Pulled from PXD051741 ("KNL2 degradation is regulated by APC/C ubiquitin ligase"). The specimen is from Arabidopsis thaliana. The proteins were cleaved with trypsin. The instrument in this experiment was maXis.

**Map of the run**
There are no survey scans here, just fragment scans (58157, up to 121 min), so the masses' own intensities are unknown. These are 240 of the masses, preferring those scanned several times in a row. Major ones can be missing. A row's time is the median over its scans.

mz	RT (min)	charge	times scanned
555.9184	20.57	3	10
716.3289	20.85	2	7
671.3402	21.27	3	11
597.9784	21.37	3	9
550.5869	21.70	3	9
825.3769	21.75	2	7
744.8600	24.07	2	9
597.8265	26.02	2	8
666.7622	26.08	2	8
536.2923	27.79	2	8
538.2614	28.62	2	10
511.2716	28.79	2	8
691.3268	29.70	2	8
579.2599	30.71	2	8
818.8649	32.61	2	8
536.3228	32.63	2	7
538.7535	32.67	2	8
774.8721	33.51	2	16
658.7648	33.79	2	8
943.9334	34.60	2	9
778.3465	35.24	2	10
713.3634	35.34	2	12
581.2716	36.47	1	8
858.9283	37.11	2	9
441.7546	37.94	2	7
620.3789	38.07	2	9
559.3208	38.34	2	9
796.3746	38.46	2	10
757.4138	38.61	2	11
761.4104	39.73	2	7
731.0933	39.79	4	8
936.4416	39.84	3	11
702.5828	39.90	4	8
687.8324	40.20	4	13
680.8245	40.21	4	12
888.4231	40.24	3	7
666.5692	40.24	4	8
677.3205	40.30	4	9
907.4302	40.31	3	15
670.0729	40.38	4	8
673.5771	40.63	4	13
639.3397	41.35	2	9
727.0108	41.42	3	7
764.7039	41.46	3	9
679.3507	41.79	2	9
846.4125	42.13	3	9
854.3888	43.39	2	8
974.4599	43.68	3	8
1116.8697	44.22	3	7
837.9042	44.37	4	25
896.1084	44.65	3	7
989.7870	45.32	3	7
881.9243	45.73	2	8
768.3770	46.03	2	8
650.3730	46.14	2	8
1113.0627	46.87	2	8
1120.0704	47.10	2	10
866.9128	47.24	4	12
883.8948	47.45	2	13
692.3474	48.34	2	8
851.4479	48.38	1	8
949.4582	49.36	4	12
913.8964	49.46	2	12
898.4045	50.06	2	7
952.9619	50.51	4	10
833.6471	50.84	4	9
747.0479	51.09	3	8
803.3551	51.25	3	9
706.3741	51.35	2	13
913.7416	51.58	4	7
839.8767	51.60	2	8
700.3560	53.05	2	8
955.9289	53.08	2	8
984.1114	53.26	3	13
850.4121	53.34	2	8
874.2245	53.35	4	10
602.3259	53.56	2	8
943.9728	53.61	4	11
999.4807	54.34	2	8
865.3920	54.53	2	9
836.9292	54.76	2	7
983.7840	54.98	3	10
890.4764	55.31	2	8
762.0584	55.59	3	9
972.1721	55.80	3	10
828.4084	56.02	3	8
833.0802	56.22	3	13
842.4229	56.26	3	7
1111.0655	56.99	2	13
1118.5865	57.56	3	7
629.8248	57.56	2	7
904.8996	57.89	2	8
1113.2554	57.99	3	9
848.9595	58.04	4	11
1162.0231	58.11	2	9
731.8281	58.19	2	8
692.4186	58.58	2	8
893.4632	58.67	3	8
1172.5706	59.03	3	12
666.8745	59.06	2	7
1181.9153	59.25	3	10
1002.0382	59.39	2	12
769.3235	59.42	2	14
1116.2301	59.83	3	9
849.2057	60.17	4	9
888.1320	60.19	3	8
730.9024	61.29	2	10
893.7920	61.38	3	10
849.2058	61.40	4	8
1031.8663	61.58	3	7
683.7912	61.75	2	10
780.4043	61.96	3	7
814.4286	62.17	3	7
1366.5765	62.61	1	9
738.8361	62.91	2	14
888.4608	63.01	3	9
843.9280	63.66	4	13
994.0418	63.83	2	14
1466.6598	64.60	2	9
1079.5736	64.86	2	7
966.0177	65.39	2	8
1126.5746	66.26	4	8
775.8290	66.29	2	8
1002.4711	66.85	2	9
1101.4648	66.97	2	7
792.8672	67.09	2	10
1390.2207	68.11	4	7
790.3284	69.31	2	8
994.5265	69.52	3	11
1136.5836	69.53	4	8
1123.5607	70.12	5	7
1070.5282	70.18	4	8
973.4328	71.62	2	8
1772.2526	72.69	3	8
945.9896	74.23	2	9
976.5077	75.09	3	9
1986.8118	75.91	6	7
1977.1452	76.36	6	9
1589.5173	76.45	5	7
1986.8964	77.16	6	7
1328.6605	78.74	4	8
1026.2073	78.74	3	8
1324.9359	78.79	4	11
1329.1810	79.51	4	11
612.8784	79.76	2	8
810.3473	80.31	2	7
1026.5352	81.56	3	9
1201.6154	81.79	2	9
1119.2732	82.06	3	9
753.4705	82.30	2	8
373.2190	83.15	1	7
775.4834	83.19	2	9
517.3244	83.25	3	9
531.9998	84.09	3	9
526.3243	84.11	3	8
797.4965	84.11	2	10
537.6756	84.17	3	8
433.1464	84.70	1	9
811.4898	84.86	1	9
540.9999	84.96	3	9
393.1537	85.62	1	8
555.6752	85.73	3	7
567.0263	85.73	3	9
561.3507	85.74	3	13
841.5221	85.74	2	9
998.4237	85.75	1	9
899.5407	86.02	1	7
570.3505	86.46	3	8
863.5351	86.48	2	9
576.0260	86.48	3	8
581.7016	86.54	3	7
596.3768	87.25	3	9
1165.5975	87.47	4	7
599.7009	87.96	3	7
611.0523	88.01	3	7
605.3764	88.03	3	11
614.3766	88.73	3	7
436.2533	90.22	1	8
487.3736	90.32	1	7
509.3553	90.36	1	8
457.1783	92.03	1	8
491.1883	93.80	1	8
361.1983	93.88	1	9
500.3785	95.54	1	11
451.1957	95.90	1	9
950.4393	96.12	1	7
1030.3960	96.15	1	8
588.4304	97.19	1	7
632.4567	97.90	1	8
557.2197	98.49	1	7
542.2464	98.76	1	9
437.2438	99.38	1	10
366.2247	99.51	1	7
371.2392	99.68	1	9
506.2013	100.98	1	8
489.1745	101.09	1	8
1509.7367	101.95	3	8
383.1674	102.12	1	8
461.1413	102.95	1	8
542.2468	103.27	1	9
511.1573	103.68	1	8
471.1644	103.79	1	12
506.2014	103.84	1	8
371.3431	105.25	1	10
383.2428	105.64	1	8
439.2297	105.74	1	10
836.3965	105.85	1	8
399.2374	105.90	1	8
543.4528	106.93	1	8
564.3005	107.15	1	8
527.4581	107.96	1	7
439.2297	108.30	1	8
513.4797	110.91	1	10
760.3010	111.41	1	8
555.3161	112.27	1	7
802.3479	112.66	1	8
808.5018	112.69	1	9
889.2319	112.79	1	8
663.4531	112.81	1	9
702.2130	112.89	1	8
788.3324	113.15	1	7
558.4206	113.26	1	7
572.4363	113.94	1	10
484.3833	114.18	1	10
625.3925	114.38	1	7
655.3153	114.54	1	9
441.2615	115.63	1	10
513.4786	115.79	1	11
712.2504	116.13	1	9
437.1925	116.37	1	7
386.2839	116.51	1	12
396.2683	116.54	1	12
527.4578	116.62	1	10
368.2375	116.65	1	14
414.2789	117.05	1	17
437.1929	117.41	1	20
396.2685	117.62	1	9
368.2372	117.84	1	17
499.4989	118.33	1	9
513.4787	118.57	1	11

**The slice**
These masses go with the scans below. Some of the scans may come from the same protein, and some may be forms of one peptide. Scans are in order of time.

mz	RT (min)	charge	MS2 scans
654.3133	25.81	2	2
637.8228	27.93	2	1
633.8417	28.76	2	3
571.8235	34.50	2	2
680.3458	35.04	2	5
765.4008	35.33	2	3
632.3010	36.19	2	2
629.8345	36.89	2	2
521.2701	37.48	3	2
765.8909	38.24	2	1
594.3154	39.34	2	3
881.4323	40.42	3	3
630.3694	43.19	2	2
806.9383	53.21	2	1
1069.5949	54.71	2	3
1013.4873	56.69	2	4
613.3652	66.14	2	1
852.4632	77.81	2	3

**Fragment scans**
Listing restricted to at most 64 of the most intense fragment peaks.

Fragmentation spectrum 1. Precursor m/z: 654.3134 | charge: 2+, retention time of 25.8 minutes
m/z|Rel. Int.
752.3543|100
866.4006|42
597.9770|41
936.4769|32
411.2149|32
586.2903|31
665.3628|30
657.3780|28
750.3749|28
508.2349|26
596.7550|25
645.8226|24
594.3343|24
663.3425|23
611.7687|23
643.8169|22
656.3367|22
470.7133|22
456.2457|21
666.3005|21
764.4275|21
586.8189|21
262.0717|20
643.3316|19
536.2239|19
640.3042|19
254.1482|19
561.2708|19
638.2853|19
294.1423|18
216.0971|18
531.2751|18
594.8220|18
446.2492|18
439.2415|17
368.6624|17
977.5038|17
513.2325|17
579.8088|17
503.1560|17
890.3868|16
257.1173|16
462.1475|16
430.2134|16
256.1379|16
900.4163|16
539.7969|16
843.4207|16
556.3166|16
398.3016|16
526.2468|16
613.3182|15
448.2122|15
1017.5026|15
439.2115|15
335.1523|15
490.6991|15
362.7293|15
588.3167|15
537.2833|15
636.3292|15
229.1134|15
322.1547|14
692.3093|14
Sequence: GQDADGVAFQTAK (90%)
Protein: hypothetical protein (AT9943_LOCUS2334, A0A7G2DX04)
Peaks accounted for: 594.3343 is y5; 665.3628 is y6; 764.4275 is y7; 936.4769 is y9

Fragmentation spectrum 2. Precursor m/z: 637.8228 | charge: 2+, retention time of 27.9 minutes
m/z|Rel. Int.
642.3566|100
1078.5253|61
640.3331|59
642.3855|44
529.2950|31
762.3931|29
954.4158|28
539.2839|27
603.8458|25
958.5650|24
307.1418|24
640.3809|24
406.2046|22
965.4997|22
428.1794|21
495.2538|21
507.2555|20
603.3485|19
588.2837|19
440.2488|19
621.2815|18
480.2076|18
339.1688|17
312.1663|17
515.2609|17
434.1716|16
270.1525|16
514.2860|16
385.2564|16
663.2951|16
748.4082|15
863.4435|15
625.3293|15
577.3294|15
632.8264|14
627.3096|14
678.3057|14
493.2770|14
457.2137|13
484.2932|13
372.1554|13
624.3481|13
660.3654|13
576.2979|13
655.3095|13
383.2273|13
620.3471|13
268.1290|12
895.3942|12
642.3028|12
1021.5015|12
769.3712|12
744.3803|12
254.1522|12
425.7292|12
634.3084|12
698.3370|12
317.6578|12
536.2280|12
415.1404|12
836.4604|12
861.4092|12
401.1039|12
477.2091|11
Sequence: VPGSADLQTVC(+57.02)K (99%)
Protein: Nuclear pore complex protein NUP155 (NUP155, F4HXV6)
Peaks accounted for: 254.1522 is b3; 307.1418 is y2; 406.2046 is y3; 428.1794 is int PGSAD; 507.2555 is y4; 588.2837 is y11^2+; 640.3331 is b7; 748.4082 is y6; 863.4435 is y7; 1021.5015 is y9; 1078.5253 is y10

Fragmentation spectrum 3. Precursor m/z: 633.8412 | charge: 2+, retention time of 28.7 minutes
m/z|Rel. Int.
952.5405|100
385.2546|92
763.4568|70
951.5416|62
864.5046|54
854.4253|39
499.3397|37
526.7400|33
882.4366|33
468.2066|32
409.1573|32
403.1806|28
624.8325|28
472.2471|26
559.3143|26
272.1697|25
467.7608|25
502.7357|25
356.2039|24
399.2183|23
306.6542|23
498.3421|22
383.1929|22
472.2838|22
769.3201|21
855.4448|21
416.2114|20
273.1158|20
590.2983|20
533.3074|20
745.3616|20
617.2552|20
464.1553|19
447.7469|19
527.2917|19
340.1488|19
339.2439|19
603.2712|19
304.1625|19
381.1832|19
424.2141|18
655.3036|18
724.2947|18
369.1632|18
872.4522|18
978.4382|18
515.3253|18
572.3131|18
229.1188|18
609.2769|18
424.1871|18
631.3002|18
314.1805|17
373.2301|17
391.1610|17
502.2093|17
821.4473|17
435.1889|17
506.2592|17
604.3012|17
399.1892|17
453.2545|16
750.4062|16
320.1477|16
Sequence: SDLSTQHILPR (98%)
Protein: Nuclear pore complex protein NUP155 (NUP155, F4HXV6)
Peaks accounted for: 272.1697 is y2; 385.2546 is y3; 403.1806 is b4; 467.7608 is y8-NH3^2+; 498.3421 is y4; 624.8325 is p-H2O^2+; 763.4568 is y6; 864.5046 is y7; 882.4366 is b8; 951.5416 is y8

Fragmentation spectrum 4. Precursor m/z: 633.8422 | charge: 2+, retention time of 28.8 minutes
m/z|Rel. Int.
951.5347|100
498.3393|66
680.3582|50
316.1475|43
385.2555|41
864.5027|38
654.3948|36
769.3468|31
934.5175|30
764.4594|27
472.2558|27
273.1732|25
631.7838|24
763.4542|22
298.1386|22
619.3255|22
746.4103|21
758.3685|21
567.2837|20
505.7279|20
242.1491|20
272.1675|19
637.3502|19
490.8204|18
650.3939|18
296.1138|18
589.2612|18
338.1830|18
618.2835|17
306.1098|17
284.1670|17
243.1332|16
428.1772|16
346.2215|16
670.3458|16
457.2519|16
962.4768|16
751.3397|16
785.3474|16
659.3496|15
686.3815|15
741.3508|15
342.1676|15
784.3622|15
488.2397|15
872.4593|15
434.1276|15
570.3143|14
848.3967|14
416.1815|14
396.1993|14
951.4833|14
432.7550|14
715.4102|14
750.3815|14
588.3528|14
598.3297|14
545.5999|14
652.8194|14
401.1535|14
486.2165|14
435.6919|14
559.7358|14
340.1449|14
Same precursor as scan 3 and at about the same time. Shared peaks include that scan's y2, y3, y4, y6, y7 and y8.
Sequence: SDLSTQHILPR (99%)
Protein: Nuclear pore complex protein NUP155 (NUP155, F4HXV6)
Peaks accounted for: 272.1675 is y2; 298.1386 is b3-H2O; 316.1475 is b3; 385.2555 is y3; 432.7550 is y7^2+; 486.2165 is b5-H2O; 498.3393 is y4; 741.3508 is a7; 751.3397 is b7-H2O; 763.4542 is y6; 769.3468 is b7; 864.5027 is y7; 934.5175 is y8-NH3; 951.5347 is y8

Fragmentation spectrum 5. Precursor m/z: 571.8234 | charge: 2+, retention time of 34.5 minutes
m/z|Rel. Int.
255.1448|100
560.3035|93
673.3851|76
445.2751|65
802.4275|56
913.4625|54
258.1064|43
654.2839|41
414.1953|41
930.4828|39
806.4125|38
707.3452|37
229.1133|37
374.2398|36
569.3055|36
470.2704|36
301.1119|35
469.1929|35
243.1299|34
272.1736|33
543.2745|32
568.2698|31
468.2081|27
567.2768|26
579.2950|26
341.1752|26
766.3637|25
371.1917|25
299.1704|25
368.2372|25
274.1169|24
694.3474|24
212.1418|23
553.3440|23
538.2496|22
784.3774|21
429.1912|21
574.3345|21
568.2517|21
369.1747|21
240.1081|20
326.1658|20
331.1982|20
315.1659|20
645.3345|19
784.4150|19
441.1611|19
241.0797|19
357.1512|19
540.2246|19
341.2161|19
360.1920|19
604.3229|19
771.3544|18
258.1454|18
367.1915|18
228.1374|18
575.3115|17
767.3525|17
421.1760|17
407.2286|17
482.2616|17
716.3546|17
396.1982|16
Sequence: LVQELDANLK (99%)
Protein: Nuclear pore complex protein NUP155 (NUP155, F4HXV6)
Peaks accounted for: 299.1704 is int ANL; 301.1119 is int DAN; 341.2161 is b3; 371.1917 is int QEL; 374.2398 is y3; 414.1953 is int LDAN; 445.2751 is y4; 543.2745 is y5-NH3; 560.3035 is y5; 673.3851 is y6; 784.4150 is y7-H2O; 802.4275 is y7; 913.4625 is y8-NH3; 930.4828 is y8

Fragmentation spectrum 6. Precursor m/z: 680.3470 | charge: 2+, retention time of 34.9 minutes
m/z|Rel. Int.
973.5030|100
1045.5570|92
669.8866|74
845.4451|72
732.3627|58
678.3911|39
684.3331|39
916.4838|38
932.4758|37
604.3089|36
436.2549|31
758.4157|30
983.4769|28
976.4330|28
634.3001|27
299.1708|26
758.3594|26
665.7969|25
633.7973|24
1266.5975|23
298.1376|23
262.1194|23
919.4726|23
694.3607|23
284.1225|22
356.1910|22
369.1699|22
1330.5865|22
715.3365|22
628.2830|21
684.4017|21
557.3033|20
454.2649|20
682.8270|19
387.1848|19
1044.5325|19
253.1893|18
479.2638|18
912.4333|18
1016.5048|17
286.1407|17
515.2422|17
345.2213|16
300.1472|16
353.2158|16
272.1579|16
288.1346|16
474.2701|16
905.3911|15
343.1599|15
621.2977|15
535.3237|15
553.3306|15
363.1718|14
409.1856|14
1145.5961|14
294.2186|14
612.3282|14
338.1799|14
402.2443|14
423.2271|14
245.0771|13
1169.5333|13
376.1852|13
Sequence: QTIEEVNAELGR via the M+1 peak (35%)
Protein: Nucleoporin (At4g31570, F4JSP7), if the peptide is right
Peaks accounted for: 345.2213 is y3; 474.2701 is y4; 758.4157 is y7; 1016.5048 is y9

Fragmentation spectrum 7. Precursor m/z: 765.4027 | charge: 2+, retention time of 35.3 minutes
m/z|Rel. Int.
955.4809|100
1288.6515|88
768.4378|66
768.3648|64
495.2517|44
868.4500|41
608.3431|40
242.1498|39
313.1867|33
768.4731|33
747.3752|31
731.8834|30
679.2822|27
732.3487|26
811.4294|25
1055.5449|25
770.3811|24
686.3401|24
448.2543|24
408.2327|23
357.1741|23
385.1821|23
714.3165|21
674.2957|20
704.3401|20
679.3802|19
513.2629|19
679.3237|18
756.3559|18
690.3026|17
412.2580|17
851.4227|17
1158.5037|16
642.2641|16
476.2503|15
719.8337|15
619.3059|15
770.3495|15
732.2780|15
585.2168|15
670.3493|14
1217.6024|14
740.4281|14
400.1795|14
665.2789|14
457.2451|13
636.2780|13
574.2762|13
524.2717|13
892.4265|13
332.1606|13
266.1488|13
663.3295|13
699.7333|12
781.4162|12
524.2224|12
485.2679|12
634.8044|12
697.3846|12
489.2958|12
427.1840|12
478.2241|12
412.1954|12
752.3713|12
Sequence: LQAYVSGPNGEGPLK (90%)
Protein: Nuclear pore complex protein NUP155 (NUP155, F4HXV6)
Peaks accounted for: 242.1498 is b2; 313.1867 is b3; 448.2543 is a4; 476.2503 is b4; 811.4294 is y8; 851.4227 is y9-NH3; 868.4500 is y9; 955.4809 is y10; 1288.6515 is y13

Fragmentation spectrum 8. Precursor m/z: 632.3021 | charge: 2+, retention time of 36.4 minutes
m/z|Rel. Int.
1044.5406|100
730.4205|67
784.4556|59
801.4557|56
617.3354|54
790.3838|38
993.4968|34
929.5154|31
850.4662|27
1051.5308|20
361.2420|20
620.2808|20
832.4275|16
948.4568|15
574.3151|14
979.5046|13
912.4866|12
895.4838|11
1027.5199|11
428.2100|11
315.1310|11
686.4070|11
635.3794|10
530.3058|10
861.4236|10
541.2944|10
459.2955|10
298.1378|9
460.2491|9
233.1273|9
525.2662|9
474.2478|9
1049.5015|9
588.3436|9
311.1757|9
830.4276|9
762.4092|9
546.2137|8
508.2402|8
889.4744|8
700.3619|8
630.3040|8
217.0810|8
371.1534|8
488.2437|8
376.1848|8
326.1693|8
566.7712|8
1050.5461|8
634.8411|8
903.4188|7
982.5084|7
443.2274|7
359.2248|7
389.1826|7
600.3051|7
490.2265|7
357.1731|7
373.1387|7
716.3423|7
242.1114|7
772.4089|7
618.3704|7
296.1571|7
Sequence: DVTSAGIC(+57.02)IGDR (90%)
Protein: Nuclear pore complex protein NUP155 (NUP155, F4HXV6)
Peaks accounted for: 298.1378 is b3-H2O; 443.2274 is y4-NH3; 460.2491 is y4; 620.2808 is y5; 716.3423 is y6-NH3; 790.3838 is y7; 861.4236 is y8; 948.4568 is y9; 1049.5015 is y10

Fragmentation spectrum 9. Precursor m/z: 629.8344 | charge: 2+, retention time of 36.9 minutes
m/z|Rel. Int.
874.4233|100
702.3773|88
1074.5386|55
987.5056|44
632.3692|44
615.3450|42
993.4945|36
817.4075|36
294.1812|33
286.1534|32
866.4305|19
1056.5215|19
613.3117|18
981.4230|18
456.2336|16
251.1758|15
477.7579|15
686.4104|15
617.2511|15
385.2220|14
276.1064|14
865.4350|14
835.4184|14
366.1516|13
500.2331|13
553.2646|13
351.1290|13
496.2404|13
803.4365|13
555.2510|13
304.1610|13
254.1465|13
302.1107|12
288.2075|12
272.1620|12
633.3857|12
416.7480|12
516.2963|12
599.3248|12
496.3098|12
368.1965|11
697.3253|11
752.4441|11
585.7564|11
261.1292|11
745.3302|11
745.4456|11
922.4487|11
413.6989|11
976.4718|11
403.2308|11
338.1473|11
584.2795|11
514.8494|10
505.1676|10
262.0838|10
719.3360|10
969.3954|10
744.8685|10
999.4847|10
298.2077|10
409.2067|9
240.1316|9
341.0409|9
Sequence: AISLGDSPTLER (99%)
Protein: Nuclear pore complex protein NUP155 (NUP155, F4HXV6)
Peaks accounted for: 254.1465 is b3-H2O; 272.1620 is b3; 286.1534 is y2-H2O; 304.1610 is y2; 409.2067 is y7^2+; 615.3450 is y5; 702.3773 is y6; 817.4075 is y7; 874.4233 is y8; 987.5056 is y9; 1056.5215 is y10-H2O; 1074.5386 is y10

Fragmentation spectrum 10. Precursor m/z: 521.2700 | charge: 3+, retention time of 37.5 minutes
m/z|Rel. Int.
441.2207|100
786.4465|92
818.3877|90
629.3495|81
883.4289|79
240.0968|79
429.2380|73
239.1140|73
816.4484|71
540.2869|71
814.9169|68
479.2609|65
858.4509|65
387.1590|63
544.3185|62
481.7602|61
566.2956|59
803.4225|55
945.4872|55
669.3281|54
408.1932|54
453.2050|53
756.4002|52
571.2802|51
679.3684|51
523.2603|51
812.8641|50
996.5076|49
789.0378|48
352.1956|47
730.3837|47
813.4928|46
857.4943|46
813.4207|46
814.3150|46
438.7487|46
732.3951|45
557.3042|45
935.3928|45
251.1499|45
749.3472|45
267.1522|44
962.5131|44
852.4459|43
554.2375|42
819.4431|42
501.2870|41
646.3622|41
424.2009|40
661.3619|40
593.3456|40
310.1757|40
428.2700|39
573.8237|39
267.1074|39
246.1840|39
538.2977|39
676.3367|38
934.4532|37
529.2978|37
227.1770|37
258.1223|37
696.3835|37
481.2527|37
Sequence: DVTHIIVDEVHER (99%)
Protein: DExH-box ATP-dependent RNA helicase DExH4, chloroplastic (At1g58050, Q9C6G0) (or a close relative)
Peaks accounted for: 424.2009 is y3-NH3; 441.2207 is y3; 453.2050 is b4; 523.2603 is y4-NH3; 538.2977 is a5; 540.2869 is y4; 566.2956 is b5; 661.3619 is b6-H2O; 669.3281 is y5; 679.3684 is b6; 883.4289 is y7; 996.5076 is y8

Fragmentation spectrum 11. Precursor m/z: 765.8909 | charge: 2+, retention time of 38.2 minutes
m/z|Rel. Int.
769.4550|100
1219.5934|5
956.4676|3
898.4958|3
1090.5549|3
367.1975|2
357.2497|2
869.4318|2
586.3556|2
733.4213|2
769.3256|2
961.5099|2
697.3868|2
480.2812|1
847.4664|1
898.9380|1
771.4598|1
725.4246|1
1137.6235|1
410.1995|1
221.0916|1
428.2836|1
Sequence: LQAYVSGPN(+0.98)GEGPLK (45%)
Protein: Nuclear pore complex protein NUP155 (NUP155, F4HXV6), if the peptide is right
Peaks accounted for: 357.2497 is y3; 869.4318 is y9; 956.4676 is y10

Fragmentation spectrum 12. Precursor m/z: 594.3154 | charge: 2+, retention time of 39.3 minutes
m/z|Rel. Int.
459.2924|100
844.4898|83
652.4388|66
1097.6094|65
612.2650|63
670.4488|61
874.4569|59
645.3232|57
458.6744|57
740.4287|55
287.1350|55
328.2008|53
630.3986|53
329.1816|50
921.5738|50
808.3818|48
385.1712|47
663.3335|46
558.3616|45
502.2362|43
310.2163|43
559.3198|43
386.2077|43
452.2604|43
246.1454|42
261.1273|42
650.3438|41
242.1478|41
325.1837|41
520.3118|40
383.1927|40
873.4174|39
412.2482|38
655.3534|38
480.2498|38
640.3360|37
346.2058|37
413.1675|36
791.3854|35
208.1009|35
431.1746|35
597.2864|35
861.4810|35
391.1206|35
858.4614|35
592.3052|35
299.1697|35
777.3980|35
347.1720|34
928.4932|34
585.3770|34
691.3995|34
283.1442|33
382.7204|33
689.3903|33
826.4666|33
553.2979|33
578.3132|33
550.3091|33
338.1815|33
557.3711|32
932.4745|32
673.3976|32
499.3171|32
Sequence: DDLSQAVLQAK (99%)
Protein: Nuclear pore complex protein NUP155 (NUP155, F4HXV6)
Peaks accounted for: 329.1816 is y3-NH3; 346.2058 is y3; 413.1675 is b4-H2O; 431.1746 is b4; 459.2924 is y4; 558.3616 is y5; 612.2650 is b6-H2O; 740.4287 is y7-NH3; 844.4898 is y8

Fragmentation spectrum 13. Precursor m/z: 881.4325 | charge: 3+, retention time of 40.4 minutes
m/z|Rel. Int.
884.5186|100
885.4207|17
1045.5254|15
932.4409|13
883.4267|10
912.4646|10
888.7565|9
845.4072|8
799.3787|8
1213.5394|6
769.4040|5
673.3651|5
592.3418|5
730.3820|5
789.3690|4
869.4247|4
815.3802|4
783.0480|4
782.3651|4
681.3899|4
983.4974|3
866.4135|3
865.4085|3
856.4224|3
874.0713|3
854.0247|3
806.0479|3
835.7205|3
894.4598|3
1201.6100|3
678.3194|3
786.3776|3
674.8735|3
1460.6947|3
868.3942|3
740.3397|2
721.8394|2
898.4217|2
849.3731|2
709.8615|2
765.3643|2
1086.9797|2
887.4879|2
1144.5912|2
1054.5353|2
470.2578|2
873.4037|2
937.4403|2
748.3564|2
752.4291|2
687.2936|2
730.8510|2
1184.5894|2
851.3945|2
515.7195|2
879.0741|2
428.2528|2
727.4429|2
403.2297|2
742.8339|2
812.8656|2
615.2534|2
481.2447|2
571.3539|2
Sequence: ESEKDPLIAAENGSGVLSDGGGGVQQK (99%)
Protein: UDP-xylose transporter 3 (UXT3, Q8RXL8)
Peaks accounted for: 403.2297 is y3; 673.3651 is y7; 721.8394 is y16-NH3^2+; 730.3820 is y8; 782.3651 is b7-NH3; 786.3776 is y17-NH3^2+; 799.3787 is b7; 845.4072 is y9; 894.4598 is b8-H2O; 912.4646 is b8; 932.4409 is y10; 983.4974 is b9; 1045.5254 is y11; 1054.5353 is b10; 1144.5912 is y12; 1201.6100 is y13

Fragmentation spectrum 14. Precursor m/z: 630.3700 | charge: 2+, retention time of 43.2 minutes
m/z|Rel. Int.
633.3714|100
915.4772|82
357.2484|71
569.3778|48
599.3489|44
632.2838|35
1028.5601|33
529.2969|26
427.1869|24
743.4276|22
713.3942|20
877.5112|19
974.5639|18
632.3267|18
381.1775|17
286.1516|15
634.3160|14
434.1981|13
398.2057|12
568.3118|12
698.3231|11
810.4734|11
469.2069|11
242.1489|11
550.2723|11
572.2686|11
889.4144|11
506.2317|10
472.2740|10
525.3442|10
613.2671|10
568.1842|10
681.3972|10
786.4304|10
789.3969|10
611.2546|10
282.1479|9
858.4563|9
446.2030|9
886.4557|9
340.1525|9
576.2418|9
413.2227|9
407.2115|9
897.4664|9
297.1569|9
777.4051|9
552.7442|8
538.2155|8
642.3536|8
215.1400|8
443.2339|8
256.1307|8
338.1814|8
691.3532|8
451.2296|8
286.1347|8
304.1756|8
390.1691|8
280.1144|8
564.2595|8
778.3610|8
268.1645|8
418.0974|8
Sequence: LTAPAQTAVLFK (65%)
Protein: DExH-box ATP-dependent RNA helicase DExH4, chloroplastic (At1g58050, Q9C6G0), if the peptide is right
Peaks accounted for: 215.1400 is b2; 268.1645 is b3-H2O; 877.5112 is y8; 974.5639 is y9; 1028.5601 is y10-NH3

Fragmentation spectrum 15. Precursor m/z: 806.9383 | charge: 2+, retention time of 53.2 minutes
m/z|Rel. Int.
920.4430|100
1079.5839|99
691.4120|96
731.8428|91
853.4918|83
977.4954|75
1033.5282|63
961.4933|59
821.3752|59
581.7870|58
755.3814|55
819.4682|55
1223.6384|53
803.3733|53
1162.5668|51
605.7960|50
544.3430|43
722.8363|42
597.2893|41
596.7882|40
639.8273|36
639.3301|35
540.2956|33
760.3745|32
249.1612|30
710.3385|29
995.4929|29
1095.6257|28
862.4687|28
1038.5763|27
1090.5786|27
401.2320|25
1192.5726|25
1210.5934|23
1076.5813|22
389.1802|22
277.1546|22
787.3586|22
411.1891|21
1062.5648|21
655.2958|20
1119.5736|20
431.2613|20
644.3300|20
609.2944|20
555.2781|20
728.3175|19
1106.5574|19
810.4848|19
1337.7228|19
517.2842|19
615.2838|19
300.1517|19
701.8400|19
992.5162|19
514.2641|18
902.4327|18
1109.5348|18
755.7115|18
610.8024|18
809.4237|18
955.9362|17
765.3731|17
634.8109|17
Sequence: YIIGSPEPVQWPVK (90%)
Protein: hypothetical protein (AT9943_LOCUS2334, A0A7G2DX04)
Peaks accounted for: 249.1612 is a2; 277.1546 is b2; 540.2956 is y9^2+; 853.4918 is y7; 1062.5648 is y9-NH3; 1079.5839 is y9; 1223.6384 is y11

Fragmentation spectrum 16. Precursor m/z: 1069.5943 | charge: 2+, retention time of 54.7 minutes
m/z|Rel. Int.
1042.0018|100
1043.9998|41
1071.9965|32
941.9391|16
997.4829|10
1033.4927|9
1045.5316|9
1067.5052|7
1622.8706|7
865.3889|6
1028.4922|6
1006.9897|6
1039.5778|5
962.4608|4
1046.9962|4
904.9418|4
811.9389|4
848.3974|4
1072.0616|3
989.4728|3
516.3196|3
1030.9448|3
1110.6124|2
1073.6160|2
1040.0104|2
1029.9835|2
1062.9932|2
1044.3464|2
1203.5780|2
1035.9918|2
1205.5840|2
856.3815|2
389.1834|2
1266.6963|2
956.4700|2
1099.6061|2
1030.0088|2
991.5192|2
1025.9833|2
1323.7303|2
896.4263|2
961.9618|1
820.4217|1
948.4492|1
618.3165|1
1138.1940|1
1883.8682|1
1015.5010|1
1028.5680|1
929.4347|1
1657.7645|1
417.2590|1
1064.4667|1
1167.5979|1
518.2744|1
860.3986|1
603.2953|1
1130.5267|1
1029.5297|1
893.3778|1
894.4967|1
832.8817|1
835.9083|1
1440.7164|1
Sequence: VFVGLPTTGGVAPAPAIAATEAK (60%)
Protein: Mitochondrial phosphate carrier protein 3, mitochondrial (MPT3, Q9FMU6), if the peptide is right
Peaks accounted for: 516.3196 is b5; 811.9389 is y18^2+; 1028.5680 is b11; 1039.5778 is y11; 1099.6061 is b12; 1110.6124 is y12; 1266.6963 is y14; 1323.7303 is y15; 1622.8706 is y18

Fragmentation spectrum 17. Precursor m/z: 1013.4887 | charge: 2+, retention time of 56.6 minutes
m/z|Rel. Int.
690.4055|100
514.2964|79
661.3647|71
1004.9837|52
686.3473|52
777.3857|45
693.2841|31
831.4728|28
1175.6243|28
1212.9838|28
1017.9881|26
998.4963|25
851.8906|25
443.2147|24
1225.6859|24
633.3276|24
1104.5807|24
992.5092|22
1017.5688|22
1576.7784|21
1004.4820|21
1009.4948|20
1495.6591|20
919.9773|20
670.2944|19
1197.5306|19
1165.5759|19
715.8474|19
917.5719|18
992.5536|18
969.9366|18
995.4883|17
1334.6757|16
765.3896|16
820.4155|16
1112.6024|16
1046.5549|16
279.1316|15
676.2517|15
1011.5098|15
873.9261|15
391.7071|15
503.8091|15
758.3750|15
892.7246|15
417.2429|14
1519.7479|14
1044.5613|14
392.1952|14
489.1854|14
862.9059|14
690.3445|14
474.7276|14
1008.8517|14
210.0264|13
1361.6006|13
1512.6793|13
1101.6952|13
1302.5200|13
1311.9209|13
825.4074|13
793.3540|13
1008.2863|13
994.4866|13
Sequence: YNTAGGEGTALC(+57.02)GIFPEIR (99%)
Protein: Nuclear pore complex protein NUP155 (NUP155, F4HXV6)
Peaks accounted for: 417.2429 is y3; 514.2964 is y4; 661.3647 is y5; 676.2517 is b7-NH3; 693.2841 is b7; 831.4728 is y7; 1004.4820 is p-H2O^2+; 1004.9837 is p-NH3^2+; 1104.5807 is y9; 1175.6243 is y10; 1495.6591 is b15-NH3; 1512.6793 is b15; 1519.7479 is y14; 1576.7784 is y15

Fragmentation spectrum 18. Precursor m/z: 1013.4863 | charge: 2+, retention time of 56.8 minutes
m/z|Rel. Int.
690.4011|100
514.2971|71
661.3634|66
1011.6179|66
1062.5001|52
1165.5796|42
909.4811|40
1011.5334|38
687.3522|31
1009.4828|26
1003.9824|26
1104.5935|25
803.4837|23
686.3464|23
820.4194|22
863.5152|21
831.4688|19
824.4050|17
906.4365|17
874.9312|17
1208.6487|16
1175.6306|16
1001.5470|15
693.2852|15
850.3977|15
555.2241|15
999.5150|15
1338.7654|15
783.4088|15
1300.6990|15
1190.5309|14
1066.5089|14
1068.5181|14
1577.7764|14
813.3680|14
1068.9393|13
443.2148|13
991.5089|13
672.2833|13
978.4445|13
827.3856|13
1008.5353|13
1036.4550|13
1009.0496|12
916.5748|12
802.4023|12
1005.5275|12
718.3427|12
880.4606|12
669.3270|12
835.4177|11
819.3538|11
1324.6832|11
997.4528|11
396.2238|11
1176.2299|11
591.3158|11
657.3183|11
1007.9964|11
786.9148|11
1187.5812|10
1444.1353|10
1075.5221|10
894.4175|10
Same precursor as scan 17 and at about the same time. Shared peaks include scan 17's b7, y4, y5, y7, y9 and y10.
Sequence: YNTAGGEGTALC(+57.02)GIFPEIR (99%)
Protein: Nuclear pore complex protein NUP155 (NUP155, F4HXV6)
Peaks accounted for: 514.2971 is y4; 661.3634 is y5; 693.2852 is b7; 824.4050 is y16^2+; 831.4688 is y7; 874.9312 is y17^2+; 991.5089 is y8; 1104.5935 is y9; 1175.6306 is y10

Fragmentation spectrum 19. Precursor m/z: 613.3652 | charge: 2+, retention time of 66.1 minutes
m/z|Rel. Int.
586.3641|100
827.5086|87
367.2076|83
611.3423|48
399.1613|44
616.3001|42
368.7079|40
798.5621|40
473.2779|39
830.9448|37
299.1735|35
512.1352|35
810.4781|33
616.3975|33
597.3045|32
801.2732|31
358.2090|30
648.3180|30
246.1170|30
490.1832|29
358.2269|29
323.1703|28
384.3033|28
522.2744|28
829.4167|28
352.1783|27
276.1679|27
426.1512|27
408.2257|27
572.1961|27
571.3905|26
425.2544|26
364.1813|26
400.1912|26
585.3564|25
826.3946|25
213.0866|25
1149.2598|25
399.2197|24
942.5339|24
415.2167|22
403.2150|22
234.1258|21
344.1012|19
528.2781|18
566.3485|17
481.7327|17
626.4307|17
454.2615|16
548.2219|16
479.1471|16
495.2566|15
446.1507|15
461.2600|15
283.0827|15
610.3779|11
Sequence: GLLDQLLLNAR (90%)
Protein: Nucleoporin (At4g31570, F4JSP7)
Peaks accounted for: 399.2197 is b4; 473.2779 is y4; 586.3641 is y5; 810.4781 is y7-NH3; 827.5086 is y7; 942.5339 is y8

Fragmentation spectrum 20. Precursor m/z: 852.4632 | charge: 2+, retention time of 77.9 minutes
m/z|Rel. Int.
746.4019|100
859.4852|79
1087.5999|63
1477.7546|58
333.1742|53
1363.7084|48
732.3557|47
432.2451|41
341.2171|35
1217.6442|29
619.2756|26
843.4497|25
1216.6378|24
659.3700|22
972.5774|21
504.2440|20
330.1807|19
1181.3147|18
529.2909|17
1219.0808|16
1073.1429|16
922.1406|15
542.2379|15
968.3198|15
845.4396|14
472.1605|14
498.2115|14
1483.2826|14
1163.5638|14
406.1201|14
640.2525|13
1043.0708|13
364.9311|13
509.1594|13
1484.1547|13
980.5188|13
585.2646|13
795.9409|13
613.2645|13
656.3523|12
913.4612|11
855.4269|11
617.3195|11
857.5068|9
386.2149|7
Sequence: IINFEDLISNIVADK (99%)
Protein: Nuclear pore complex protein NUP155 (NUP155, F4HXV6)
Peaks accounted for: 333.1742 is y3; 341.2171 is b3; 432.2451 is y4; 504.2440 is int INFE; 659.3700 is y6; 732.3557 is b6; 746.4019 is y7; 843.4497 is p-H2O^2+; 845.4396 is b7; 859.4852 is y8; 972.5774 is y9; 1087.5999 is y10; 1216.6378 is y11; 1217.6442 is y11 isotope; 1363.7084 is y12; 1477.7546 is y13

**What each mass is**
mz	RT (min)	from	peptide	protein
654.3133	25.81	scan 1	GQDADGVAFQTAK	hypothetical protein (A0A7G2DX04)
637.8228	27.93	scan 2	VPGSADLQTVC(+57.02)K	NUP155
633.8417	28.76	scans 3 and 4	SDLSTQHILPR	NUP155
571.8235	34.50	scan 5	LVQELDANLK	NUP155
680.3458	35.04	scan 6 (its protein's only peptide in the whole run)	QTIEEVNAELGR via the M+1 peak (only a guess)	Nucleoporin (F4JSP7), if the peptide is right (rests on one peptide)
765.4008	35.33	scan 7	LQAYVSGPNGEGPLK	NUP155
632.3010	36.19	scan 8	DVTSAGIC(+57.02)IGDR	NUP155
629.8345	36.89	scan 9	AISLGDSPTLER	NUP155
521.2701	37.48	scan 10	DVTHIIVDEVHER	At1g58050 (or a close relative)
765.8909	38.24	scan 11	LQAYVSGPN(+0.98)GEGPLK (only a guess)	NUP155, if the peptide is right
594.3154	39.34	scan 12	DDLSQAVLQAK	NUP155
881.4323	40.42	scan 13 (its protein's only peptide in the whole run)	ESEKDPLIAAENGSGVLSDGGGGVQQK	UXT3 (rests on one peptide)
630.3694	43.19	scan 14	LTAPAQTAVLFK (uncertain)	At1g58050, if the peptide is right
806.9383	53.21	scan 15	YIIGSPEPVQWPVK	hypothetical protein (A0A7G2DX04)
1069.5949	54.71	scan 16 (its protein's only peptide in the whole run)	VFVGLPTTGGVAPAPAIAATEAK (uncertain)	MPT3, if the peptide is right (rests on one peptide)
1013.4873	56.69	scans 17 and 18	YNTAGGEGTALC(+57.02)GIFPEIR	NUP155
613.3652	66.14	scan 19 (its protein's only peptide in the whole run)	GLLDQLLLNAR	Nucleoporin (F4JSP7) (rests on one peptide)
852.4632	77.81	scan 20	IINFEDLISNIVADK	NUP155

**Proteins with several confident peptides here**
- Scans 1 and 15: 2 peptides of hypothetical protein (AT9943_LOCUS2334, A0A7G2DX04). These scans cover residues 147-159 and 956-969 of its 1973 residues.
- Scans 2, 3, 4, 5, 7, 8, 9, 12, 17, 18 and 20: 9 peptides of Nuclear pore complex protein NUP155 (NUP155, F4HXV6). These scans cover residues 11-22, 74-92, 276-290, 522-532, 591-605, 815-824, 920-931, 1116-1127 and 1130-1140 of its 1464 residues. Scan 11 may belong here too.